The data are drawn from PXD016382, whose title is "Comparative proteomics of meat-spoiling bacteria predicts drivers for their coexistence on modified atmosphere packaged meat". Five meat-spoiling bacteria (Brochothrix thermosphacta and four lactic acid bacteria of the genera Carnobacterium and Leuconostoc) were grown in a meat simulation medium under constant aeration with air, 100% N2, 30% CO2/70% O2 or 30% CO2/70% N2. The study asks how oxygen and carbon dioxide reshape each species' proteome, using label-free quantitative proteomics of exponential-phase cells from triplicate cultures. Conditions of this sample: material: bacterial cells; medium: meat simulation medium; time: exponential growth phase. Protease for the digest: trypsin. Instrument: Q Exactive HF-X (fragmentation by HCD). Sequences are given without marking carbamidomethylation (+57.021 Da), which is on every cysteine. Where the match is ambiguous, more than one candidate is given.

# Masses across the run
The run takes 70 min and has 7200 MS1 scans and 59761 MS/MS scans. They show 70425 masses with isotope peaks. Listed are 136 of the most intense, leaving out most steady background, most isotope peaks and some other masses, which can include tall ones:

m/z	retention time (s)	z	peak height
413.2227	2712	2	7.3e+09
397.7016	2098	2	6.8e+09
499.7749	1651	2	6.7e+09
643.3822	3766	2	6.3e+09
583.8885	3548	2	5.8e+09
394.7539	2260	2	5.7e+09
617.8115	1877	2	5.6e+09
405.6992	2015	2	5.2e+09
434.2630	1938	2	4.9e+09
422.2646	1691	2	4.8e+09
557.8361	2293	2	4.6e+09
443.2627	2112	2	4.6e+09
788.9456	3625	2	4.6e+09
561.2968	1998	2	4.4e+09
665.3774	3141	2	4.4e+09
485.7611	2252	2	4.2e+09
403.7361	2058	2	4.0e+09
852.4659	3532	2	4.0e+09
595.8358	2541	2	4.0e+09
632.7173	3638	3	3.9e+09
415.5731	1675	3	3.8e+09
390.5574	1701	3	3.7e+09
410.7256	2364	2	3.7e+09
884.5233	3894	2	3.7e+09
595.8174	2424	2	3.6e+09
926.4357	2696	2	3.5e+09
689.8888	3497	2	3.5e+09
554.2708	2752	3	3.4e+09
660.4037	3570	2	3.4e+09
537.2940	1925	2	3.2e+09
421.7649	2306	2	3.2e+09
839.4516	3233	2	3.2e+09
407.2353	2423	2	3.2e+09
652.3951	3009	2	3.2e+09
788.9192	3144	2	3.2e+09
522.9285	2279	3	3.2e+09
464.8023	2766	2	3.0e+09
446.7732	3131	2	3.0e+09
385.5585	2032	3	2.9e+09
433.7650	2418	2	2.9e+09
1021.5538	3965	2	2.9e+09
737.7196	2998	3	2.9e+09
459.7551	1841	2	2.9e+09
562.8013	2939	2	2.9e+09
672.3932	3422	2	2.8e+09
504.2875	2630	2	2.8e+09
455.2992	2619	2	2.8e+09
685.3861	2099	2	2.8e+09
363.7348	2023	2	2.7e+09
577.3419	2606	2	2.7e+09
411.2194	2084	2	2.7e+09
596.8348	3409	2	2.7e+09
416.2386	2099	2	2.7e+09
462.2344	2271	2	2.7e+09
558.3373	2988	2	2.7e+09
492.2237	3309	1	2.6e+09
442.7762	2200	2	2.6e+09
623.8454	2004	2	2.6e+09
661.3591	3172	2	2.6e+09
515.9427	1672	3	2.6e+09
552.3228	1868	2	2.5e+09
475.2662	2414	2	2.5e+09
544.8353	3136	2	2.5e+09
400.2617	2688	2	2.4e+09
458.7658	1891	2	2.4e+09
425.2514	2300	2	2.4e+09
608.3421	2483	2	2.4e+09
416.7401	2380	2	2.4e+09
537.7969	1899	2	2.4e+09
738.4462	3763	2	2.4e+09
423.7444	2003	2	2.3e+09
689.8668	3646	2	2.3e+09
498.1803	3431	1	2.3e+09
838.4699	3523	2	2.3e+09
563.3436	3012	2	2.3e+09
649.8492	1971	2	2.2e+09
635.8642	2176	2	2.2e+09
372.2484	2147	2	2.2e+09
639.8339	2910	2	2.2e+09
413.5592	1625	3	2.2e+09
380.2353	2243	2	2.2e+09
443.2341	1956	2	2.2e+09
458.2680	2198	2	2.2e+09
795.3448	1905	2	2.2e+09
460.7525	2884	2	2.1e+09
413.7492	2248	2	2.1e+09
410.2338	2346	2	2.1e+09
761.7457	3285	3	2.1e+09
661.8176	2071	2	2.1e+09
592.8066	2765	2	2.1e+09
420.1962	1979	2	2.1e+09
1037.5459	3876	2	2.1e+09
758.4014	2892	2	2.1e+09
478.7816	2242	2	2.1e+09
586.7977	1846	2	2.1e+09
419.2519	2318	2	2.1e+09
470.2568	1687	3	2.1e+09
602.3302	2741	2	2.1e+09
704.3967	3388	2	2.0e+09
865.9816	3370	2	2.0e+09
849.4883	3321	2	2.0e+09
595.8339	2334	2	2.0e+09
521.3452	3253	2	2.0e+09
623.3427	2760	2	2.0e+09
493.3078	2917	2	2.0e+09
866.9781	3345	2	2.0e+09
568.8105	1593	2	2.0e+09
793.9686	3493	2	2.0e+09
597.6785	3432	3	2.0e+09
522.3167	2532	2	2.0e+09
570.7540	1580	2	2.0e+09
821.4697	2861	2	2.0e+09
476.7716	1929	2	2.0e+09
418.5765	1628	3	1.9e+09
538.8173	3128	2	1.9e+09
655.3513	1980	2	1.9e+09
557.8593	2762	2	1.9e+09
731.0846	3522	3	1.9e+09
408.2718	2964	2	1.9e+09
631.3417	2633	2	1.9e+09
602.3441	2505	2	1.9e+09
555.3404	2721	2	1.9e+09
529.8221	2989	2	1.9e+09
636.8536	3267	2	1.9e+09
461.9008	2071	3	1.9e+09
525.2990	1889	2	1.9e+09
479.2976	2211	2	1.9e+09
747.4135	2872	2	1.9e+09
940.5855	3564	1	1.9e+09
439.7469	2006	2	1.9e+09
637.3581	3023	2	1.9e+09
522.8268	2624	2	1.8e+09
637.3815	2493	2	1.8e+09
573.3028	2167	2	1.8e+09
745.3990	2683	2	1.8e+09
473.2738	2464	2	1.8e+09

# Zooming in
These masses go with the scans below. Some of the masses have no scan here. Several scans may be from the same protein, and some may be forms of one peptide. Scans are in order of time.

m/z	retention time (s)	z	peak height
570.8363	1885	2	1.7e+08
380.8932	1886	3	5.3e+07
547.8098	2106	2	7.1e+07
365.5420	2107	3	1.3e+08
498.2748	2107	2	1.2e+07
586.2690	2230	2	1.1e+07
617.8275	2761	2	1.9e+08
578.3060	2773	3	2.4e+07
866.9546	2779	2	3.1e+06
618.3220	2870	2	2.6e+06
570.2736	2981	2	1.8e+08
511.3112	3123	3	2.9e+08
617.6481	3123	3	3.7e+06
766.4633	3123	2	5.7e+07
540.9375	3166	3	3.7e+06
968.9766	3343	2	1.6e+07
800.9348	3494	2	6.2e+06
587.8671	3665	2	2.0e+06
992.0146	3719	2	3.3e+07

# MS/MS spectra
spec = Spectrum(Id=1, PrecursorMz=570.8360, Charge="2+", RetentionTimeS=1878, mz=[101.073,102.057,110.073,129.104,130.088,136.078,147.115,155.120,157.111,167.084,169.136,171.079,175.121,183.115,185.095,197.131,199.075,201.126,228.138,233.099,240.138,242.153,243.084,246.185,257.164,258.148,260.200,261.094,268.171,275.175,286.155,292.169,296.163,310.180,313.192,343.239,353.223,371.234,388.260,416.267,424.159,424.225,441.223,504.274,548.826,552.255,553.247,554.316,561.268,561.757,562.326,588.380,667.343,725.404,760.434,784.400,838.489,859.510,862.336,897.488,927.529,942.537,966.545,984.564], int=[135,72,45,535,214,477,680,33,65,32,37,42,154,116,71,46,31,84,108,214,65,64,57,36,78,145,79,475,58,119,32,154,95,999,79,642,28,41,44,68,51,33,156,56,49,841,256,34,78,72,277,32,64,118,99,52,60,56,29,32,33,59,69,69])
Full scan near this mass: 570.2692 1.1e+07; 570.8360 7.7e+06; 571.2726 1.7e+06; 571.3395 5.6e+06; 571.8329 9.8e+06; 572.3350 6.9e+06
Leading candidate: RGPITAEIQR (fairly confident, 90%)
From: D-alanine aminotransferase (dat, A0A1D2L7U6)
Annotation: 175.12: y1 +R; 416.27: y3 +IQ; 984.56: y9; 725.40: b7; 838.49: b8 +I; 966.55: b9 +Q; 157.11: y1-H2O; 286.16: y2-NH3; 562.33: prec-NH3^2+; 101.07: Imm-Q; 102.06: Imm-E

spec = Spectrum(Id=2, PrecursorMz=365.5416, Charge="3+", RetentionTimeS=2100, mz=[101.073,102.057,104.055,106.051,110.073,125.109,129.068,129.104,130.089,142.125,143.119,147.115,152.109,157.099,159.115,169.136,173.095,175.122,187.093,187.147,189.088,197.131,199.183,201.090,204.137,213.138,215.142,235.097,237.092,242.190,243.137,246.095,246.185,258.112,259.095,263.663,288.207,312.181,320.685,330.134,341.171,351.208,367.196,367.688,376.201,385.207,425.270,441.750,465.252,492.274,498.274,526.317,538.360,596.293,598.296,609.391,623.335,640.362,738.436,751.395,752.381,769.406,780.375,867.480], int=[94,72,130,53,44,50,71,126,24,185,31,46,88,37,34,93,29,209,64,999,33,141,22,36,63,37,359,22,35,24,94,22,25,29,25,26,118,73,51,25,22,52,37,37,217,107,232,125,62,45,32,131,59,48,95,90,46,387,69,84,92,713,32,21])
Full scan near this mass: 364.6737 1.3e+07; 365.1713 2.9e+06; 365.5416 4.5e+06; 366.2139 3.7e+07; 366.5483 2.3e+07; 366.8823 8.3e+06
Leading candidate: VGAEEAILHR (fairly confident, 90%)
From: D-alanine aminotransferase (dat, A0A1D2L7U6)
Annotation: 175.12: y1 +R; 312.18: y2 +H; 425.27: y3 +L; 213.14: y3^2+; 609.39: y5 +AI; 738.44: y6 +E; 867.48: y7 +E; 498.27: y9^2+ +GA; 157.10: b2 +VG; 129.10: a2; 102.06: Imm-E; 110.07: Imm-H

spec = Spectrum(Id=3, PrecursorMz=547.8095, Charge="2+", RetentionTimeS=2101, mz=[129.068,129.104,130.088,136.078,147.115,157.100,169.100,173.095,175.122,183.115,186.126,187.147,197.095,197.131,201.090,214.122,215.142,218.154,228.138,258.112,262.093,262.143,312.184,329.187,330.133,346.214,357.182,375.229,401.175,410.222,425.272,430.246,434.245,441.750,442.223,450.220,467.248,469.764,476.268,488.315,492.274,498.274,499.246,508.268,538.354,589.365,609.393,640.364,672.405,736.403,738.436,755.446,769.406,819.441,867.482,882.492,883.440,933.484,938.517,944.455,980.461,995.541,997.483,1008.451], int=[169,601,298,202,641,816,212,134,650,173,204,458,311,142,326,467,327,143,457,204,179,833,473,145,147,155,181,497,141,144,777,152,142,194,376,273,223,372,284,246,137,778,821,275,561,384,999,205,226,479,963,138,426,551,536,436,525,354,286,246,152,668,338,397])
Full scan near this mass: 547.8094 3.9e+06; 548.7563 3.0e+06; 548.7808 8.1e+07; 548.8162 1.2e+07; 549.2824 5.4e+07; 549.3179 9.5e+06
Same neutral mass as scan 2, in a different charge state and at about the same time. Shared peaks include that scan's b2, y1, y2, y3, y5, y6, y7 and y9^2+.
Leading candidate: VGAEEAILHR (confident, 99%)
From: D-alanine aminotransferase (dat, A0A1D2L7U6)
Annotation: 175.12: y1 +R; 312.18: y2 +H; 425.27: y3 +L; 538.35: y4 +I; 609.39: y5 +A; 738.44: y6 +E; 867.48: y7 +E; 434.25: y7^2+; 938.52: y8 +A; 469.76: y8^2+; 995.54: y9 +G; 498.27: y9^2+; 157.10: b2 +VG; 228.14: b3 +A; 357.18: b4 +E; 129.10: a2; 329.19: a4; 258.11: int GAE; 330.13: int AEE; 401.18: int AEEA
Probable co-eluting peptide: VNM(+15.99)M(+15.99)TLLDK (2+, m/z 548.78): 147.12: y1; 214.12: b2; 262.14: y2; 375.23: y3; 488.32: y4; 589.37: y5; 736.40: y6; 883.44: y7; 997.48: y8

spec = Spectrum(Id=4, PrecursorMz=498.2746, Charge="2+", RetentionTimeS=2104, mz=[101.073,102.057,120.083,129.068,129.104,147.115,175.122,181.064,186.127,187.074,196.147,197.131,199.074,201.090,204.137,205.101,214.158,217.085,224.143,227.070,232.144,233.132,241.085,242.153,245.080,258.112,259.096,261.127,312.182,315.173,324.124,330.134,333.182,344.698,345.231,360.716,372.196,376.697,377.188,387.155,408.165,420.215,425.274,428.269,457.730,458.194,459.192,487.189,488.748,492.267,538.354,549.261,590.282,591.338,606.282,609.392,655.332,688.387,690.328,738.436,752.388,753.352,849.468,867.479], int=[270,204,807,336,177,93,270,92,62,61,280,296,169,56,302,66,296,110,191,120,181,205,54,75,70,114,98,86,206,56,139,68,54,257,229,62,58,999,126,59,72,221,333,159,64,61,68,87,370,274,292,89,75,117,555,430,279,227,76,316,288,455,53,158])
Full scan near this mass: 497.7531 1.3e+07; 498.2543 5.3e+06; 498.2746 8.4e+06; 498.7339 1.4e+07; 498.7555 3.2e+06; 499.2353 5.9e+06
Relative to scan 2, this peptide measures about 99.07 Da lighter. The two peak together, so the shorter may have broken off the longer in the ion source. Shared peaks include that scan's y1, y2, y5, y6 and y7.
Leading candidate: GAEEAILHR (confident, 99%)
From: D-alanine aminotransferase (dat, A0A1D2L7U6)
Annotation: 175.12: y1 +R; 312.18: y2 +H; 538.35: y4 +IL; 609.39: y5 +A; 738.44: y6 +E; 867.48: y7 +E; 129.07: b2 +GA; 258.11: b3 +E; 387.16: b4 +E; 458.19: b5 +A; 360.72: y6-H2O^2+; 849.47: y7-H2O; 101.07: a2; 330.13: int AEE; 102.06: Imm-E

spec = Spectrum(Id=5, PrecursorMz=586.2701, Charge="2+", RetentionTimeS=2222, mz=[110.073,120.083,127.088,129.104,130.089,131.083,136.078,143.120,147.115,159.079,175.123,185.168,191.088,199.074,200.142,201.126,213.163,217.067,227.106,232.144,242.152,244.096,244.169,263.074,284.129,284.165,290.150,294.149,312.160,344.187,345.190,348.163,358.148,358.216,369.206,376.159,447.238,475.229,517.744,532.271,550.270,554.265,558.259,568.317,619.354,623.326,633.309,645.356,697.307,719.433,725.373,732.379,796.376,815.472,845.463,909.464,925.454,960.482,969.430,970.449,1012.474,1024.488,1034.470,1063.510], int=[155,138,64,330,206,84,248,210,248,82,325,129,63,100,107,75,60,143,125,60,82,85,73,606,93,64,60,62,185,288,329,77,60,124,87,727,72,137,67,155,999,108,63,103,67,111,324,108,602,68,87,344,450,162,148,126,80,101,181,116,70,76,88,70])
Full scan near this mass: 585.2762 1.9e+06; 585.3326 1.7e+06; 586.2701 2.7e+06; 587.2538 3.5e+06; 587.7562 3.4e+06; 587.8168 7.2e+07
Leading candidate: M(+15.99)DLVM(+15.99)PYDR (confident, 99%)
From: D-alanine aminotransferase (dat, A0A1D2L7U6)
Annotation: 175.12: y1 +R; 290.15: y2 +D; 550.27: y4 +PY; 697.31: y5 +M(+15.99); 796.38: y6 +V; 909.46: y7 +L; 1024.49: y8 +D; 263.07: b2 +M(+15.99)D; 376.16: b3 +L; 475.23: b4 +V; 633.31: y5-CH4SO; 732.38: y6-CH4SO; 845.46: y7-CH4SO; 199.07: b2-CH4SO; 312.16: b3-CH4SO; 358.15: b3-H2O; 348.16: a3; 554.27: prec-CH4SO^2+; 136.08: Imm-Y

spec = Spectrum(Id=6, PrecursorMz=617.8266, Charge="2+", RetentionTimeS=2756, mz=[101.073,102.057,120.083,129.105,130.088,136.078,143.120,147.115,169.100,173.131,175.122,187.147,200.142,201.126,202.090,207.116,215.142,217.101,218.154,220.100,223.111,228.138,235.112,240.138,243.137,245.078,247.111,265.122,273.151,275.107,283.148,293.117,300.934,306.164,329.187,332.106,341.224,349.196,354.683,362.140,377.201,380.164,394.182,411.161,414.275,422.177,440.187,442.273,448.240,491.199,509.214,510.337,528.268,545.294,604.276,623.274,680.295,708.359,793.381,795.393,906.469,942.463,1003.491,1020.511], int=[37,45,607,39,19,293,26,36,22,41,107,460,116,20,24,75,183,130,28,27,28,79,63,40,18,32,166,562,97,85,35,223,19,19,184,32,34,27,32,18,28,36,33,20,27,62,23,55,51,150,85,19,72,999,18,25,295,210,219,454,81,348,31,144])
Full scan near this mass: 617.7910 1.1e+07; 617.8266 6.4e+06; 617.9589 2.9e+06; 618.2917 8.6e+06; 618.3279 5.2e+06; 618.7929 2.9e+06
Leading candidate: TLNLIGNCMAK (confident, 99%)
From: D-alanine aminotransferase (dat, A0A1D2L7U6)
Annotation: 147.12: y1 +K; 218.15: y2 +A; 349.20: y3 +M; 623.27: y5 +NC; 680.30: y6 +G; 793.38: y7 +I; 906.47: y8 +L; 1020.51: y9 +N; 215.14: b2 +TL; 329.19: b3 +N; 442.27: b4 +L; 129.11: y1-H2O; 130.09: y1-NH3; 200.14: y2-H2O; 201.13: y2-NH3; 1003.49: y9-NH3; 187.15: a2; 414.28: a4; 332.11: int GNC; 341.22: int LNL

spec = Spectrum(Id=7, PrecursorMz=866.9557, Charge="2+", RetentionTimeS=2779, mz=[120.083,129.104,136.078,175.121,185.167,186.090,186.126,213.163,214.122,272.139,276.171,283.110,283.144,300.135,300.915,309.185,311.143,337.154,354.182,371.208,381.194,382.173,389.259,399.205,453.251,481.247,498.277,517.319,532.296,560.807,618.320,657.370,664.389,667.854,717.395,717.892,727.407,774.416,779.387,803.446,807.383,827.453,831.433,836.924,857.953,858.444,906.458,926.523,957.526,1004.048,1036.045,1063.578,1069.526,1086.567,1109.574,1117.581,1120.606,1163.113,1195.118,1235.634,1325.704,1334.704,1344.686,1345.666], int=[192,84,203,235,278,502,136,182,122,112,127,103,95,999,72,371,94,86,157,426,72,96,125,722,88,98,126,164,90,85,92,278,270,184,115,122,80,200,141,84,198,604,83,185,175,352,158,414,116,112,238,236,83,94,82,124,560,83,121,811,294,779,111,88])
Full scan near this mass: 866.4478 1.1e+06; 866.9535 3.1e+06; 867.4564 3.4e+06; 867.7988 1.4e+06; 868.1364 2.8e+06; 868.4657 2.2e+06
Leading candidate: ANNVVDGHVYFQLTR (confident, 99%)
From: D-alanine aminotransferase (dat, A0A1D2L7U6)
Annotation: 175.12: y1 +R; 276.17: y2 +T; 389.26: y3 +L; 517.32: y4 +Q; 664.39: y5 +F; 827.45: y6 +Y; 926.52: y7 +V; 1063.58: y8 +H; 532.30: y8^2+; 1120.61: y9 +G; 560.81: y9^2+; 1235.63: y10 +D; 618.32: y10^2+; 1334.70: y11 +V; 667.85: y11^2+; 717.40: y12^2+ +V; 774.42: y13^2+ +N; 831.43: y14^2+ +N; 186.09: b2 +AN; 300.14: b3 +N; 399.21: b4 +V; 498.28: b5 +V; 807.38: b8 +DGH; 906.46: b9 +V; 1069.53: b10 +Y; 283.11: b3-NH3; 381.19: b4-H2O; 382.17: b4-NH3; 481.25: b5-NH3; 272.14: a3; 371.21: a4; 779.39: a8; 857.95: prec-H2O^2+; 858.44: prec-NH3^2+; 186.13: int NV-CO; 214.12: int NV; 311.14: int YF; 120.08: Imm-F; 136.08: Imm-Y; 717.89: y12^2+ M+1

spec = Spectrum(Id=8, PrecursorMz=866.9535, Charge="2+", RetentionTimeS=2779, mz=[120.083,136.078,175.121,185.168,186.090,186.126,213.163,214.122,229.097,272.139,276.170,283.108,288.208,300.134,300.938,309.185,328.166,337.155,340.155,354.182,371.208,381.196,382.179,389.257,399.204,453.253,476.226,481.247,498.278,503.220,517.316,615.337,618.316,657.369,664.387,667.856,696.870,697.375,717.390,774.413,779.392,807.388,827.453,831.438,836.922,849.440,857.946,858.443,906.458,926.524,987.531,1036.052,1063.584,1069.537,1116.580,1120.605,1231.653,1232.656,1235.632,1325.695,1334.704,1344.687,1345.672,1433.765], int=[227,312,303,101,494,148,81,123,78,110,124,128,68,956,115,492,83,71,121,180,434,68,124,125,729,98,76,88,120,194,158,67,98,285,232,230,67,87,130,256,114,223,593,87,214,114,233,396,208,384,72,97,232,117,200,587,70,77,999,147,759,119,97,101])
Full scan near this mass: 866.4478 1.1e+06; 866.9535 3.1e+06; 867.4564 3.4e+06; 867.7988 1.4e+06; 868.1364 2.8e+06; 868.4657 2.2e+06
The same precursor as scan 7 and at about the same time. Shared peaks include scan 7's y9, y10, y10^2+, y11, y11^2+, y12^2+, y13^2+ and y14^2+.
Leading candidate: ANNVVDGHVYFQLTR (confident, 99%)
From: D-alanine aminotransferase (dat, A0A1D2L7U6)
Annotation: 175.12: y1 +R; 276.17: y2 +T; 389.26: y3 +L; 517.32: y4 +Q; 664.39: y5 +F; 827.45: y6 +Y; 926.52: y7 +V; 1063.58: y8 +H; 1120.61: y9 +G; 1235.63: y10 +D; 618.32: y10^2+; 1334.70: y11 +V; 667.86: y11^2+; 1433.77: y12 +V; 717.39: y12^2+; 774.41: y13^2+ +N; 831.44: y14^2+ +N; 186.09: b2 +AN; 300.13: b3 +N; 399.20: b4 +V; 498.28: b5 +V; 807.39: b8 +DGH; 906.46: b9 +V; 283.11: b3-NH3; 381.20: b4-H2O; 382.18: b4-NH3; 481.25: b5-NH3; 272.14: a3; 371.21: a4; 779.39: a8; 857.95: prec-H2O^2+; 858.44: prec-NH3^2+; 186.13: int NV-CO; 214.12: int NV; 229.10: int NN; 328.17: int NNV; 120.08: Imm-F; 136.08: Imm-Y

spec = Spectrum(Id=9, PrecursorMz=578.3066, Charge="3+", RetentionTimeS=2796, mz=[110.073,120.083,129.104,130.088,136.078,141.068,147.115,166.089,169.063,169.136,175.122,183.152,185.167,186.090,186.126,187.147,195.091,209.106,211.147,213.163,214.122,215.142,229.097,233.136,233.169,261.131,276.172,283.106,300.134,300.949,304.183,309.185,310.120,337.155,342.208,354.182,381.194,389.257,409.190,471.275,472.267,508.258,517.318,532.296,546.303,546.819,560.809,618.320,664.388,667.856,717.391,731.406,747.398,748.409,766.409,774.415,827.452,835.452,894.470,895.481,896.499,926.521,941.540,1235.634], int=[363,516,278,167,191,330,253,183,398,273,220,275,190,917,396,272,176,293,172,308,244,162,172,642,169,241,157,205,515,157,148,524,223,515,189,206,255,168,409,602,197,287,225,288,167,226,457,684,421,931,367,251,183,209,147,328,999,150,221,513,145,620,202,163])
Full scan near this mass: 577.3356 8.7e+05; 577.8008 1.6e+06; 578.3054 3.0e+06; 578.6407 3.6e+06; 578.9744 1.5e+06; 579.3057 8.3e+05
Same neutral mass as scan 7, in a different charge state and at about the same time. Recurring here: that scan's y7, y8^2+, y9^2+, y10, y10^2+, y11^2+, y12^2+ and y13^2+.
Leading candidate: ANNVVDGHVYFQLTR (confident, 99%)
From: D-alanine aminotransferase (dat, A0A1D2L7U6)
Annotation: 175.12: y1 +R; 276.17: y2 +T; 389.26: y3 +L; 517.32: y4 +Q; 664.39: y5 +F; 827.45: y6 +Y; 926.52: y7 +V; 532.30: y8^2+ +H; 560.81: y9^2+ +G; 1235.63: y10 +D; 618.32: y10^2+; 667.86: y11^2+ +V; 717.39: y12^2+ +V; 774.42: y13^2+ +N; 186.09: b2 +AN; 300.13: b3 +N; 186.13: y3-H2O^2+; 169.06: b2-NH3; 283.11: b3-NH3; 381.19: b4-H2O; 187.15: int LT-CO; 195.09: int GH; 214.12: int NV; 215.14: int LT; 229.10: int NN; 310.12: int DGH; 409.19: int VDGH; 110.07: Imm-H; 120.08: Imm-F; 136.08: Imm-Y

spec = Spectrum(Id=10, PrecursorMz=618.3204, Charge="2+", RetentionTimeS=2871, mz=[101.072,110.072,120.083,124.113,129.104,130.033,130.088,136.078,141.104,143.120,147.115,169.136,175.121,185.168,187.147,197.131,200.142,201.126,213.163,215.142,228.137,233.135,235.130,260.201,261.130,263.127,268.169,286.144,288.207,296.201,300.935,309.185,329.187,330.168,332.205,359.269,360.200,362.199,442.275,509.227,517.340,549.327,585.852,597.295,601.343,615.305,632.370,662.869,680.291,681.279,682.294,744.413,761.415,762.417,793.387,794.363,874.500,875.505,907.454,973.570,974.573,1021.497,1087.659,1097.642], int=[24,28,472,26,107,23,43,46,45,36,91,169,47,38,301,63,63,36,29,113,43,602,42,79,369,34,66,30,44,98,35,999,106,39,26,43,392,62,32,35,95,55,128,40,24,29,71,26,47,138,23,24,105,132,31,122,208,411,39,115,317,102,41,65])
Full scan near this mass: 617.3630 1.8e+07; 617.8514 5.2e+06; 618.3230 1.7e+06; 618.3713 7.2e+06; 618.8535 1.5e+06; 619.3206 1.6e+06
Against scan 6, the neutral mass is about 0.99 Da heavier. Shared peaks include that scan's b2, b3, b4 and y1. Shifted by that mass: that scan's y6 to 681.28, y7 to 794.36, y8 to 907.45, y9 to 1021.50.
Leading candidate: TLNLIGN(+0.98)CMAK (confident, 98%)
From: D-alanine aminotransferase (dat, A0A1D2L7U6)
Annotation: 147.12: y1 +K; 509.23: y4 +CMA; 681.28: y6 +GN(+0.98); 794.36: y7 +I; 907.45: y8 +L; 1021.50: y9 +N; 215.14: b2 +TL; 329.19: b3 +N; 442.28: b4 +L; 129.10: y1-H2O; 130.09: y1-NH3; 200.14: y2-H2O; 201.13: y2-NH3; 197.13: b2-H2O; 187.15: a2

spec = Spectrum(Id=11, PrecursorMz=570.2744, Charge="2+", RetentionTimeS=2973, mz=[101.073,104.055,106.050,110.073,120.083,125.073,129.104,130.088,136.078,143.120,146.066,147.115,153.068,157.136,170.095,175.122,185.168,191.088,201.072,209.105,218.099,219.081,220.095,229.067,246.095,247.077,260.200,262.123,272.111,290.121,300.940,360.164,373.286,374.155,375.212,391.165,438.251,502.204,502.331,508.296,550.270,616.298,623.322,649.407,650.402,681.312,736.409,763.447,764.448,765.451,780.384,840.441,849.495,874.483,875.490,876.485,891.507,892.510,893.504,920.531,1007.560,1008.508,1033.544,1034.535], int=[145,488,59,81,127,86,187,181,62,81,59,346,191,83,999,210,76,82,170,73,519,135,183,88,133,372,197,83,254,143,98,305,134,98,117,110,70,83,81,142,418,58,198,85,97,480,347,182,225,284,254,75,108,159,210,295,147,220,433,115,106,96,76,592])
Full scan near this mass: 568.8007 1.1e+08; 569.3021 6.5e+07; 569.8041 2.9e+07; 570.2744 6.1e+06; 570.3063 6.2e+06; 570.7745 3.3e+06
Leading candidate: MDLVMPYDR (confident, 99%)
From: D-alanine aminotransferase (dat, A0A1D2L7U6)
Annotation: 175.12: y1 +R; 550.27: y4 +PYD; 681.31: y5 +M; 780.38: y6 +V; 247.08: b2 +MD; 360.16: b3 +L; 229.07: b2-H2O; 219.08: a2; 104.06: Imm-M; 136.08: Imm-Y
Probable co-eluting peptide: NMQNFELLK (2+, m/z 568.80): 147.12: y1; 246.10: b2; 260.20: y2; 373.29: y3; 374.16: b3; 502.33: y4; 763.45: y6; 891.51: y7

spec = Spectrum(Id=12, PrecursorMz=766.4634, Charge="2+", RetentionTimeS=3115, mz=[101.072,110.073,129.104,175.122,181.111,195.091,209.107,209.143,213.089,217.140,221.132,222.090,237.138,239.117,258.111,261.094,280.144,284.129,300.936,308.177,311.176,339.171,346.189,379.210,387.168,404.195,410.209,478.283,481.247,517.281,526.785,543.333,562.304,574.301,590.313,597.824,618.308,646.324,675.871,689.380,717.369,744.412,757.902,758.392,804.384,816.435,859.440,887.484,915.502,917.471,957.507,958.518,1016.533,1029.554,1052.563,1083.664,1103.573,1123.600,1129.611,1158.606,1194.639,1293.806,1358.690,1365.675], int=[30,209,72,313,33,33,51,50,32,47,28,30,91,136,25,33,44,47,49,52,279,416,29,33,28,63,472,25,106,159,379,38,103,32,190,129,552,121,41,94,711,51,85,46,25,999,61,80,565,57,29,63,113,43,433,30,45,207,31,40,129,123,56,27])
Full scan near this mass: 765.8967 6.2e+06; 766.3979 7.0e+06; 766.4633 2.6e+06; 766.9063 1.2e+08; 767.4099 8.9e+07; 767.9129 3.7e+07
Leading candidate: THPLTNLVLPGITR (fairly confident, 90%)
From: D-alanine aminotransferase (dat, A0A1D2L7U6)
Annotation: 175.12: y1 +R; 543.33: y5; 1083.66: y10; 1293.81: y12 +PL; 239.12: b2 +TH; 308.18: a3; 110.07: Imm-H
Probable co-eluting peptide: APDFSVLDNGLEEK (2+, m/z 767.39): 284.13: b3; 804.38: y7; 917.47: y8; 1103.57: y10; 1365.68: y12

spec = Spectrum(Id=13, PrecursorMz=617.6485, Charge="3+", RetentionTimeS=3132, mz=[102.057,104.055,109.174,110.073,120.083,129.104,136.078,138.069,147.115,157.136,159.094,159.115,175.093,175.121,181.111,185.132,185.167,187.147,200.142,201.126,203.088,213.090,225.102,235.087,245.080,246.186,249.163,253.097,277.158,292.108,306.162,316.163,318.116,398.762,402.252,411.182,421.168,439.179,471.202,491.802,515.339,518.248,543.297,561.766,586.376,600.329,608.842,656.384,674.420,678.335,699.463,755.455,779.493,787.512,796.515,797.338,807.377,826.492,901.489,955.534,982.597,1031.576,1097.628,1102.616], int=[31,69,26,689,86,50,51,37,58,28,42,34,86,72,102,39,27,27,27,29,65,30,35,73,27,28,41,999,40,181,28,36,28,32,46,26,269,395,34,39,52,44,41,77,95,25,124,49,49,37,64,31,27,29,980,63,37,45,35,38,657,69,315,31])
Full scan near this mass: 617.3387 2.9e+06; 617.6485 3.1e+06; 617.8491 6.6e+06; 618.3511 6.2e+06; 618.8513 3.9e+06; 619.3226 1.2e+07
Leading candidate: N(+0.98)HAFPDNVEAVLTGHTK (confident, 98%)
From: D-alanine aminotransferase (dat, A0A1D2L7U6)
Annotation: 147.12: y1 +K; 543.30: y5; 656.38: y6 +L; 755.46: y7 +V; 826.49: y8 +A; 955.53: y9 +E; 253.10: b2 +N(+0.98)H; 471.20: b4 +AF; 797.34: b7 +PDN; 129.10: y1-H2O; 235.09: b2-H2O; 225.10: a2; 102.06: Imm-E; 110.07: Imm-H; 120.08: Imm-F

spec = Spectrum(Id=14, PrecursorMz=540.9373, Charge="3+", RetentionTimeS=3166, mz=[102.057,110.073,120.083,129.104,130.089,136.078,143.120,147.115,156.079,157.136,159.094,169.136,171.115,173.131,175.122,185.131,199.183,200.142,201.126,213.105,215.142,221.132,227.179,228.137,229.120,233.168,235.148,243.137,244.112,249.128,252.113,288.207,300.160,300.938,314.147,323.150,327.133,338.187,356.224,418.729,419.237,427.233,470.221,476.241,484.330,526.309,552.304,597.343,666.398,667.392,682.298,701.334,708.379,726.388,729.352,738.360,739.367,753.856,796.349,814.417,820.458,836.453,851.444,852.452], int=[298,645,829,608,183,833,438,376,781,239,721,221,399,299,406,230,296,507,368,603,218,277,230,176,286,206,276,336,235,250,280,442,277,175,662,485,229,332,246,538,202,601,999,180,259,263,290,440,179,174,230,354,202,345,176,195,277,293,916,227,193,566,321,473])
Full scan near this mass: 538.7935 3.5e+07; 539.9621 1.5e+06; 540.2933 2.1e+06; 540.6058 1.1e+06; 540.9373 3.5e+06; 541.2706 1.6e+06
Leading candidate: NHAFPDNVEAVLTGH (confident, 99%)
From: D-alanine aminotransferase (dat, A0A1D2L7U6)
Annotation: 156.08: y1 +H; 213.11: y2 +G; 314.15: y3 +T; 427.23: y4 +L; 526.31: y5 +V; 597.34: y6 +A; 726.39: y7 +E; 252.11: b2 +NH; 323.15: b3 +A; 470.22: b4 +F; 682.30: b6 +PD; 796.35: b7 +N; 708.38: y7-H2O; 300.16: int VEA; 327.13: int PDN; 102.06: Imm-E; 110.07: Imm-H; 120.08: Imm-F

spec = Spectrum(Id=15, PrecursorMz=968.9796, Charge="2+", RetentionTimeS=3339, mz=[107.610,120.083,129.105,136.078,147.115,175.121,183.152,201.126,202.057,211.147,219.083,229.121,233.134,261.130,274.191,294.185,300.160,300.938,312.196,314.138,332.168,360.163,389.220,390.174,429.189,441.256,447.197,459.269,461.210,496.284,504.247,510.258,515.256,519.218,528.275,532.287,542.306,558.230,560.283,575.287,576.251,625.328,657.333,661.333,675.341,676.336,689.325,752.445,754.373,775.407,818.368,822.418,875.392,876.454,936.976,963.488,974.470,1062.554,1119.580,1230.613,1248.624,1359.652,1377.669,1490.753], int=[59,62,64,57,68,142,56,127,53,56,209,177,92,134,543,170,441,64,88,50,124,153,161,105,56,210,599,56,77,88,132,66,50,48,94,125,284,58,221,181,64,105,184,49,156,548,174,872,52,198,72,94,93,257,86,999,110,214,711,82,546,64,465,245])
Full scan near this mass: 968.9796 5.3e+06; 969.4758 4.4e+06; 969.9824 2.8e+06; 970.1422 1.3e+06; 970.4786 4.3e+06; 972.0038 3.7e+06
Leading candidate: DLAM(+15.99)LEEGVSTVTADDVR (confident, 99%)
From: D-alanine aminotransferase (dat, A0A1D2L7U6)
Annotation: 175.12: y1 +R; 274.19: y2 +V; 389.22: y3 +D; 504.25: y4 +D; 575.29: y5 +A; 676.34: y6 +T; 775.41: y7 +V; 876.45: y8 +T; 963.49: y9 +S; 1062.55: y10 +V; 1119.58: y11 +G; 1248.62: y12 +E; 1377.67: y13 +E; 1490.75: y14 +L; 229.12: b2 +DL; 300.16: b3 +A; 447.20: b4 +M(+15.99); 560.28: b5 +L; 689.33: b6 +E; 818.37: b7 +E; 875.39: b8 +G; 974.47: b9 +V; 1230.61: y12-H2O; 1359.65: y13-H2O; 429.19: b4-H2O; 496.28: b5-CH4SO; 625.33: b6-CH4SO; 754.37: b7-CH4SO; 201.13: a2; 532.29: a5; 661.33: a6; 936.98: prec-CH4SO^2+; 219.08: int AM(+15.99); 233.13: int M(+15.99)L-CO; 261.13: int M(+15.99)L; 332.17: int LAM(+15.99); 390.17: int M(+15.99)LE; 461.21: int AM(+15.99)LE; 519.22: int M(+15.99)LEE

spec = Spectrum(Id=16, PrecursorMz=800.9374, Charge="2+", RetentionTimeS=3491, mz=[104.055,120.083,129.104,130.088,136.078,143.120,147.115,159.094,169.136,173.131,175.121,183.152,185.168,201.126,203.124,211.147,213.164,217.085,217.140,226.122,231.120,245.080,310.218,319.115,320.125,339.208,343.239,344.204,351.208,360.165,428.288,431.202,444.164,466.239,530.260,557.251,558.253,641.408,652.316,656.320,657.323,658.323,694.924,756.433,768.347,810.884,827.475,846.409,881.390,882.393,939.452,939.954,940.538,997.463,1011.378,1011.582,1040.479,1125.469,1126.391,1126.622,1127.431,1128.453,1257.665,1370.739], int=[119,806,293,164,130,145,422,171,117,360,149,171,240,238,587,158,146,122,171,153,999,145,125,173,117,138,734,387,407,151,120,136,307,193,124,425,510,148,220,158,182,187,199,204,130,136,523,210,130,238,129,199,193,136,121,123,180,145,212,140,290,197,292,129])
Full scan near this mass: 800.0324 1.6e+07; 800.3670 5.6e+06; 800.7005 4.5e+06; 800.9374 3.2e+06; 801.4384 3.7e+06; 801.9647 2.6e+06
Leading candidate: MVIMDAIADANIPVK (confident, 99%)
From: D-alanine aminotransferase (dat, A0A1D2L7U6)
Annotation: 147.12: y1 +K; 343.24: y3 +PV; 641.41: y6 +ANI; 756.43: y7 +D; 827.48: y8 +A; 940.54: y9 +I; 1011.58: y10 +A; 1126.62: y11 +D; 1257.67: y12 +M; 1370.74: y13 +I; 231.12: b2 +MV; 344.20: b3 +I; 129.10: y1-H2O; 130.09: y1-NH3; 203.12: a2; 310.22: int IPV; 360.17: int IMD; 431.20: int IMDA; 104.06: Imm-M

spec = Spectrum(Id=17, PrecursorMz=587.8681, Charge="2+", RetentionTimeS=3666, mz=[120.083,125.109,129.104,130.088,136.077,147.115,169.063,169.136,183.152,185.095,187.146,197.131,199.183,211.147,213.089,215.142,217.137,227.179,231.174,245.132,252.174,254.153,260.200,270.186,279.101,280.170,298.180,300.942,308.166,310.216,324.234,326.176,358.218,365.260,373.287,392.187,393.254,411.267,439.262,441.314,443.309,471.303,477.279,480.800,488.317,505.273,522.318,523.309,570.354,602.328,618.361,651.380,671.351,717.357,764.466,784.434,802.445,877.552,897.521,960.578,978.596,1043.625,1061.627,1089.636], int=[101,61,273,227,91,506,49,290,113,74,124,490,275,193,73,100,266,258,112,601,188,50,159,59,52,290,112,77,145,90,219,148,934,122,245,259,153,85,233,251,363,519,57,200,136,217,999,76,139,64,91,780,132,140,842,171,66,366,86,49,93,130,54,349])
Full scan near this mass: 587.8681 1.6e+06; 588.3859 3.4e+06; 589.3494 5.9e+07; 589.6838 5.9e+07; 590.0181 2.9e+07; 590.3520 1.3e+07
Leading candidate: LTT(-18.01)LIYDLIK (tentative, 60%); else LT(-18.01)TLIYDLIK (doubtful, 30%)
The peaks do not settle the modification site.
From: D-alanine aminotransferase (dat, A0A1D2L7U6)
Annotation for the leading candidate: 147.12: y1 +K; 260.20: y2 +I; 373.29: y3 +L; 488.32: y4 +D; 651.38: y5 +Y; 764.47: y6 +I; 877.55: y7 +L; 480.80: y8^2+ +T(-18.01); 215.14: b2 +LT; 298.18: b3 +T(-18.01); 411.27: b4 +L; 802.45: b7 +IYD; 129.10: y1-H2O; 130.09: y1-NH3; 1043.63: y9-H2O; 522.32: y9-H2O^2+; 197.13: b2-H2O; 280.17: b3-H2O; 393.25: b4-H2O; 784.43: b7-H2O; 897.52: b8-H2O; 187.15: a2; 270.19: a3; 185.10: int TT(-18.01); 199.18: int LI-CO; 227.18: int LI; 279.10: int YD; 310.22: int T(-18.01)LI; 392.19: int IYD; 505.27: int LIYD; 136.08: Imm-Y

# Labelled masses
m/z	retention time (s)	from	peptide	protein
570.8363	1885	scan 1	RGPITAEIQR	dat
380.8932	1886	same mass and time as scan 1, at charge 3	RGPITAEIQR	dat
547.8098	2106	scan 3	VGAEEAILHR	dat
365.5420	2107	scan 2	VGAEEAILHR	dat
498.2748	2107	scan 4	GAEEAILHR	dat
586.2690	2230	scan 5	M(+15.99)DLVM(+15.99)PYDR	dat
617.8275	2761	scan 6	TLNLIGNCMAK	dat
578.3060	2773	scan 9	ANNVVDGHVYFQLTR	dat
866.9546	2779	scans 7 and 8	ANNVVDGHVYFQLTR	dat
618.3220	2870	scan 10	TLNLIGN(+0.98)CMAK	dat
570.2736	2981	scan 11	MDLVMPYDR	dat
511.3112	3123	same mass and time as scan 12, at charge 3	THPLTNLVLPGITR	dat
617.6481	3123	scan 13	N(+0.98)HAFPDNVEAVLTGHTK	dat
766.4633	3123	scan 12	THPLTNLVLPGITR	dat
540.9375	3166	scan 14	NHAFPDNVEAVLTGH	dat
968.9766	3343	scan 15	DLAM(+15.99)LEEGVSTVTADDVR	dat
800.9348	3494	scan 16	MVIMDAIADANIPVK	dat
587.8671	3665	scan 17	LTT(-18.01)LIYDLIK (site uncertain)	dat
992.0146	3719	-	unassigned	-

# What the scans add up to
- Scans 1, 2, 3, 4, 5, 6, 7, 8, 9, 10, 11, 12, 13, 14, 15, 16 and 17: 12 peptides of D-alanine aminotransferase (dat, A0A1D2L7U6). These scans cover residues 58-66, 69-93, 100-116, 121-138, 146-156, 162-171, 193-221 and 261-270 of its 283 residues.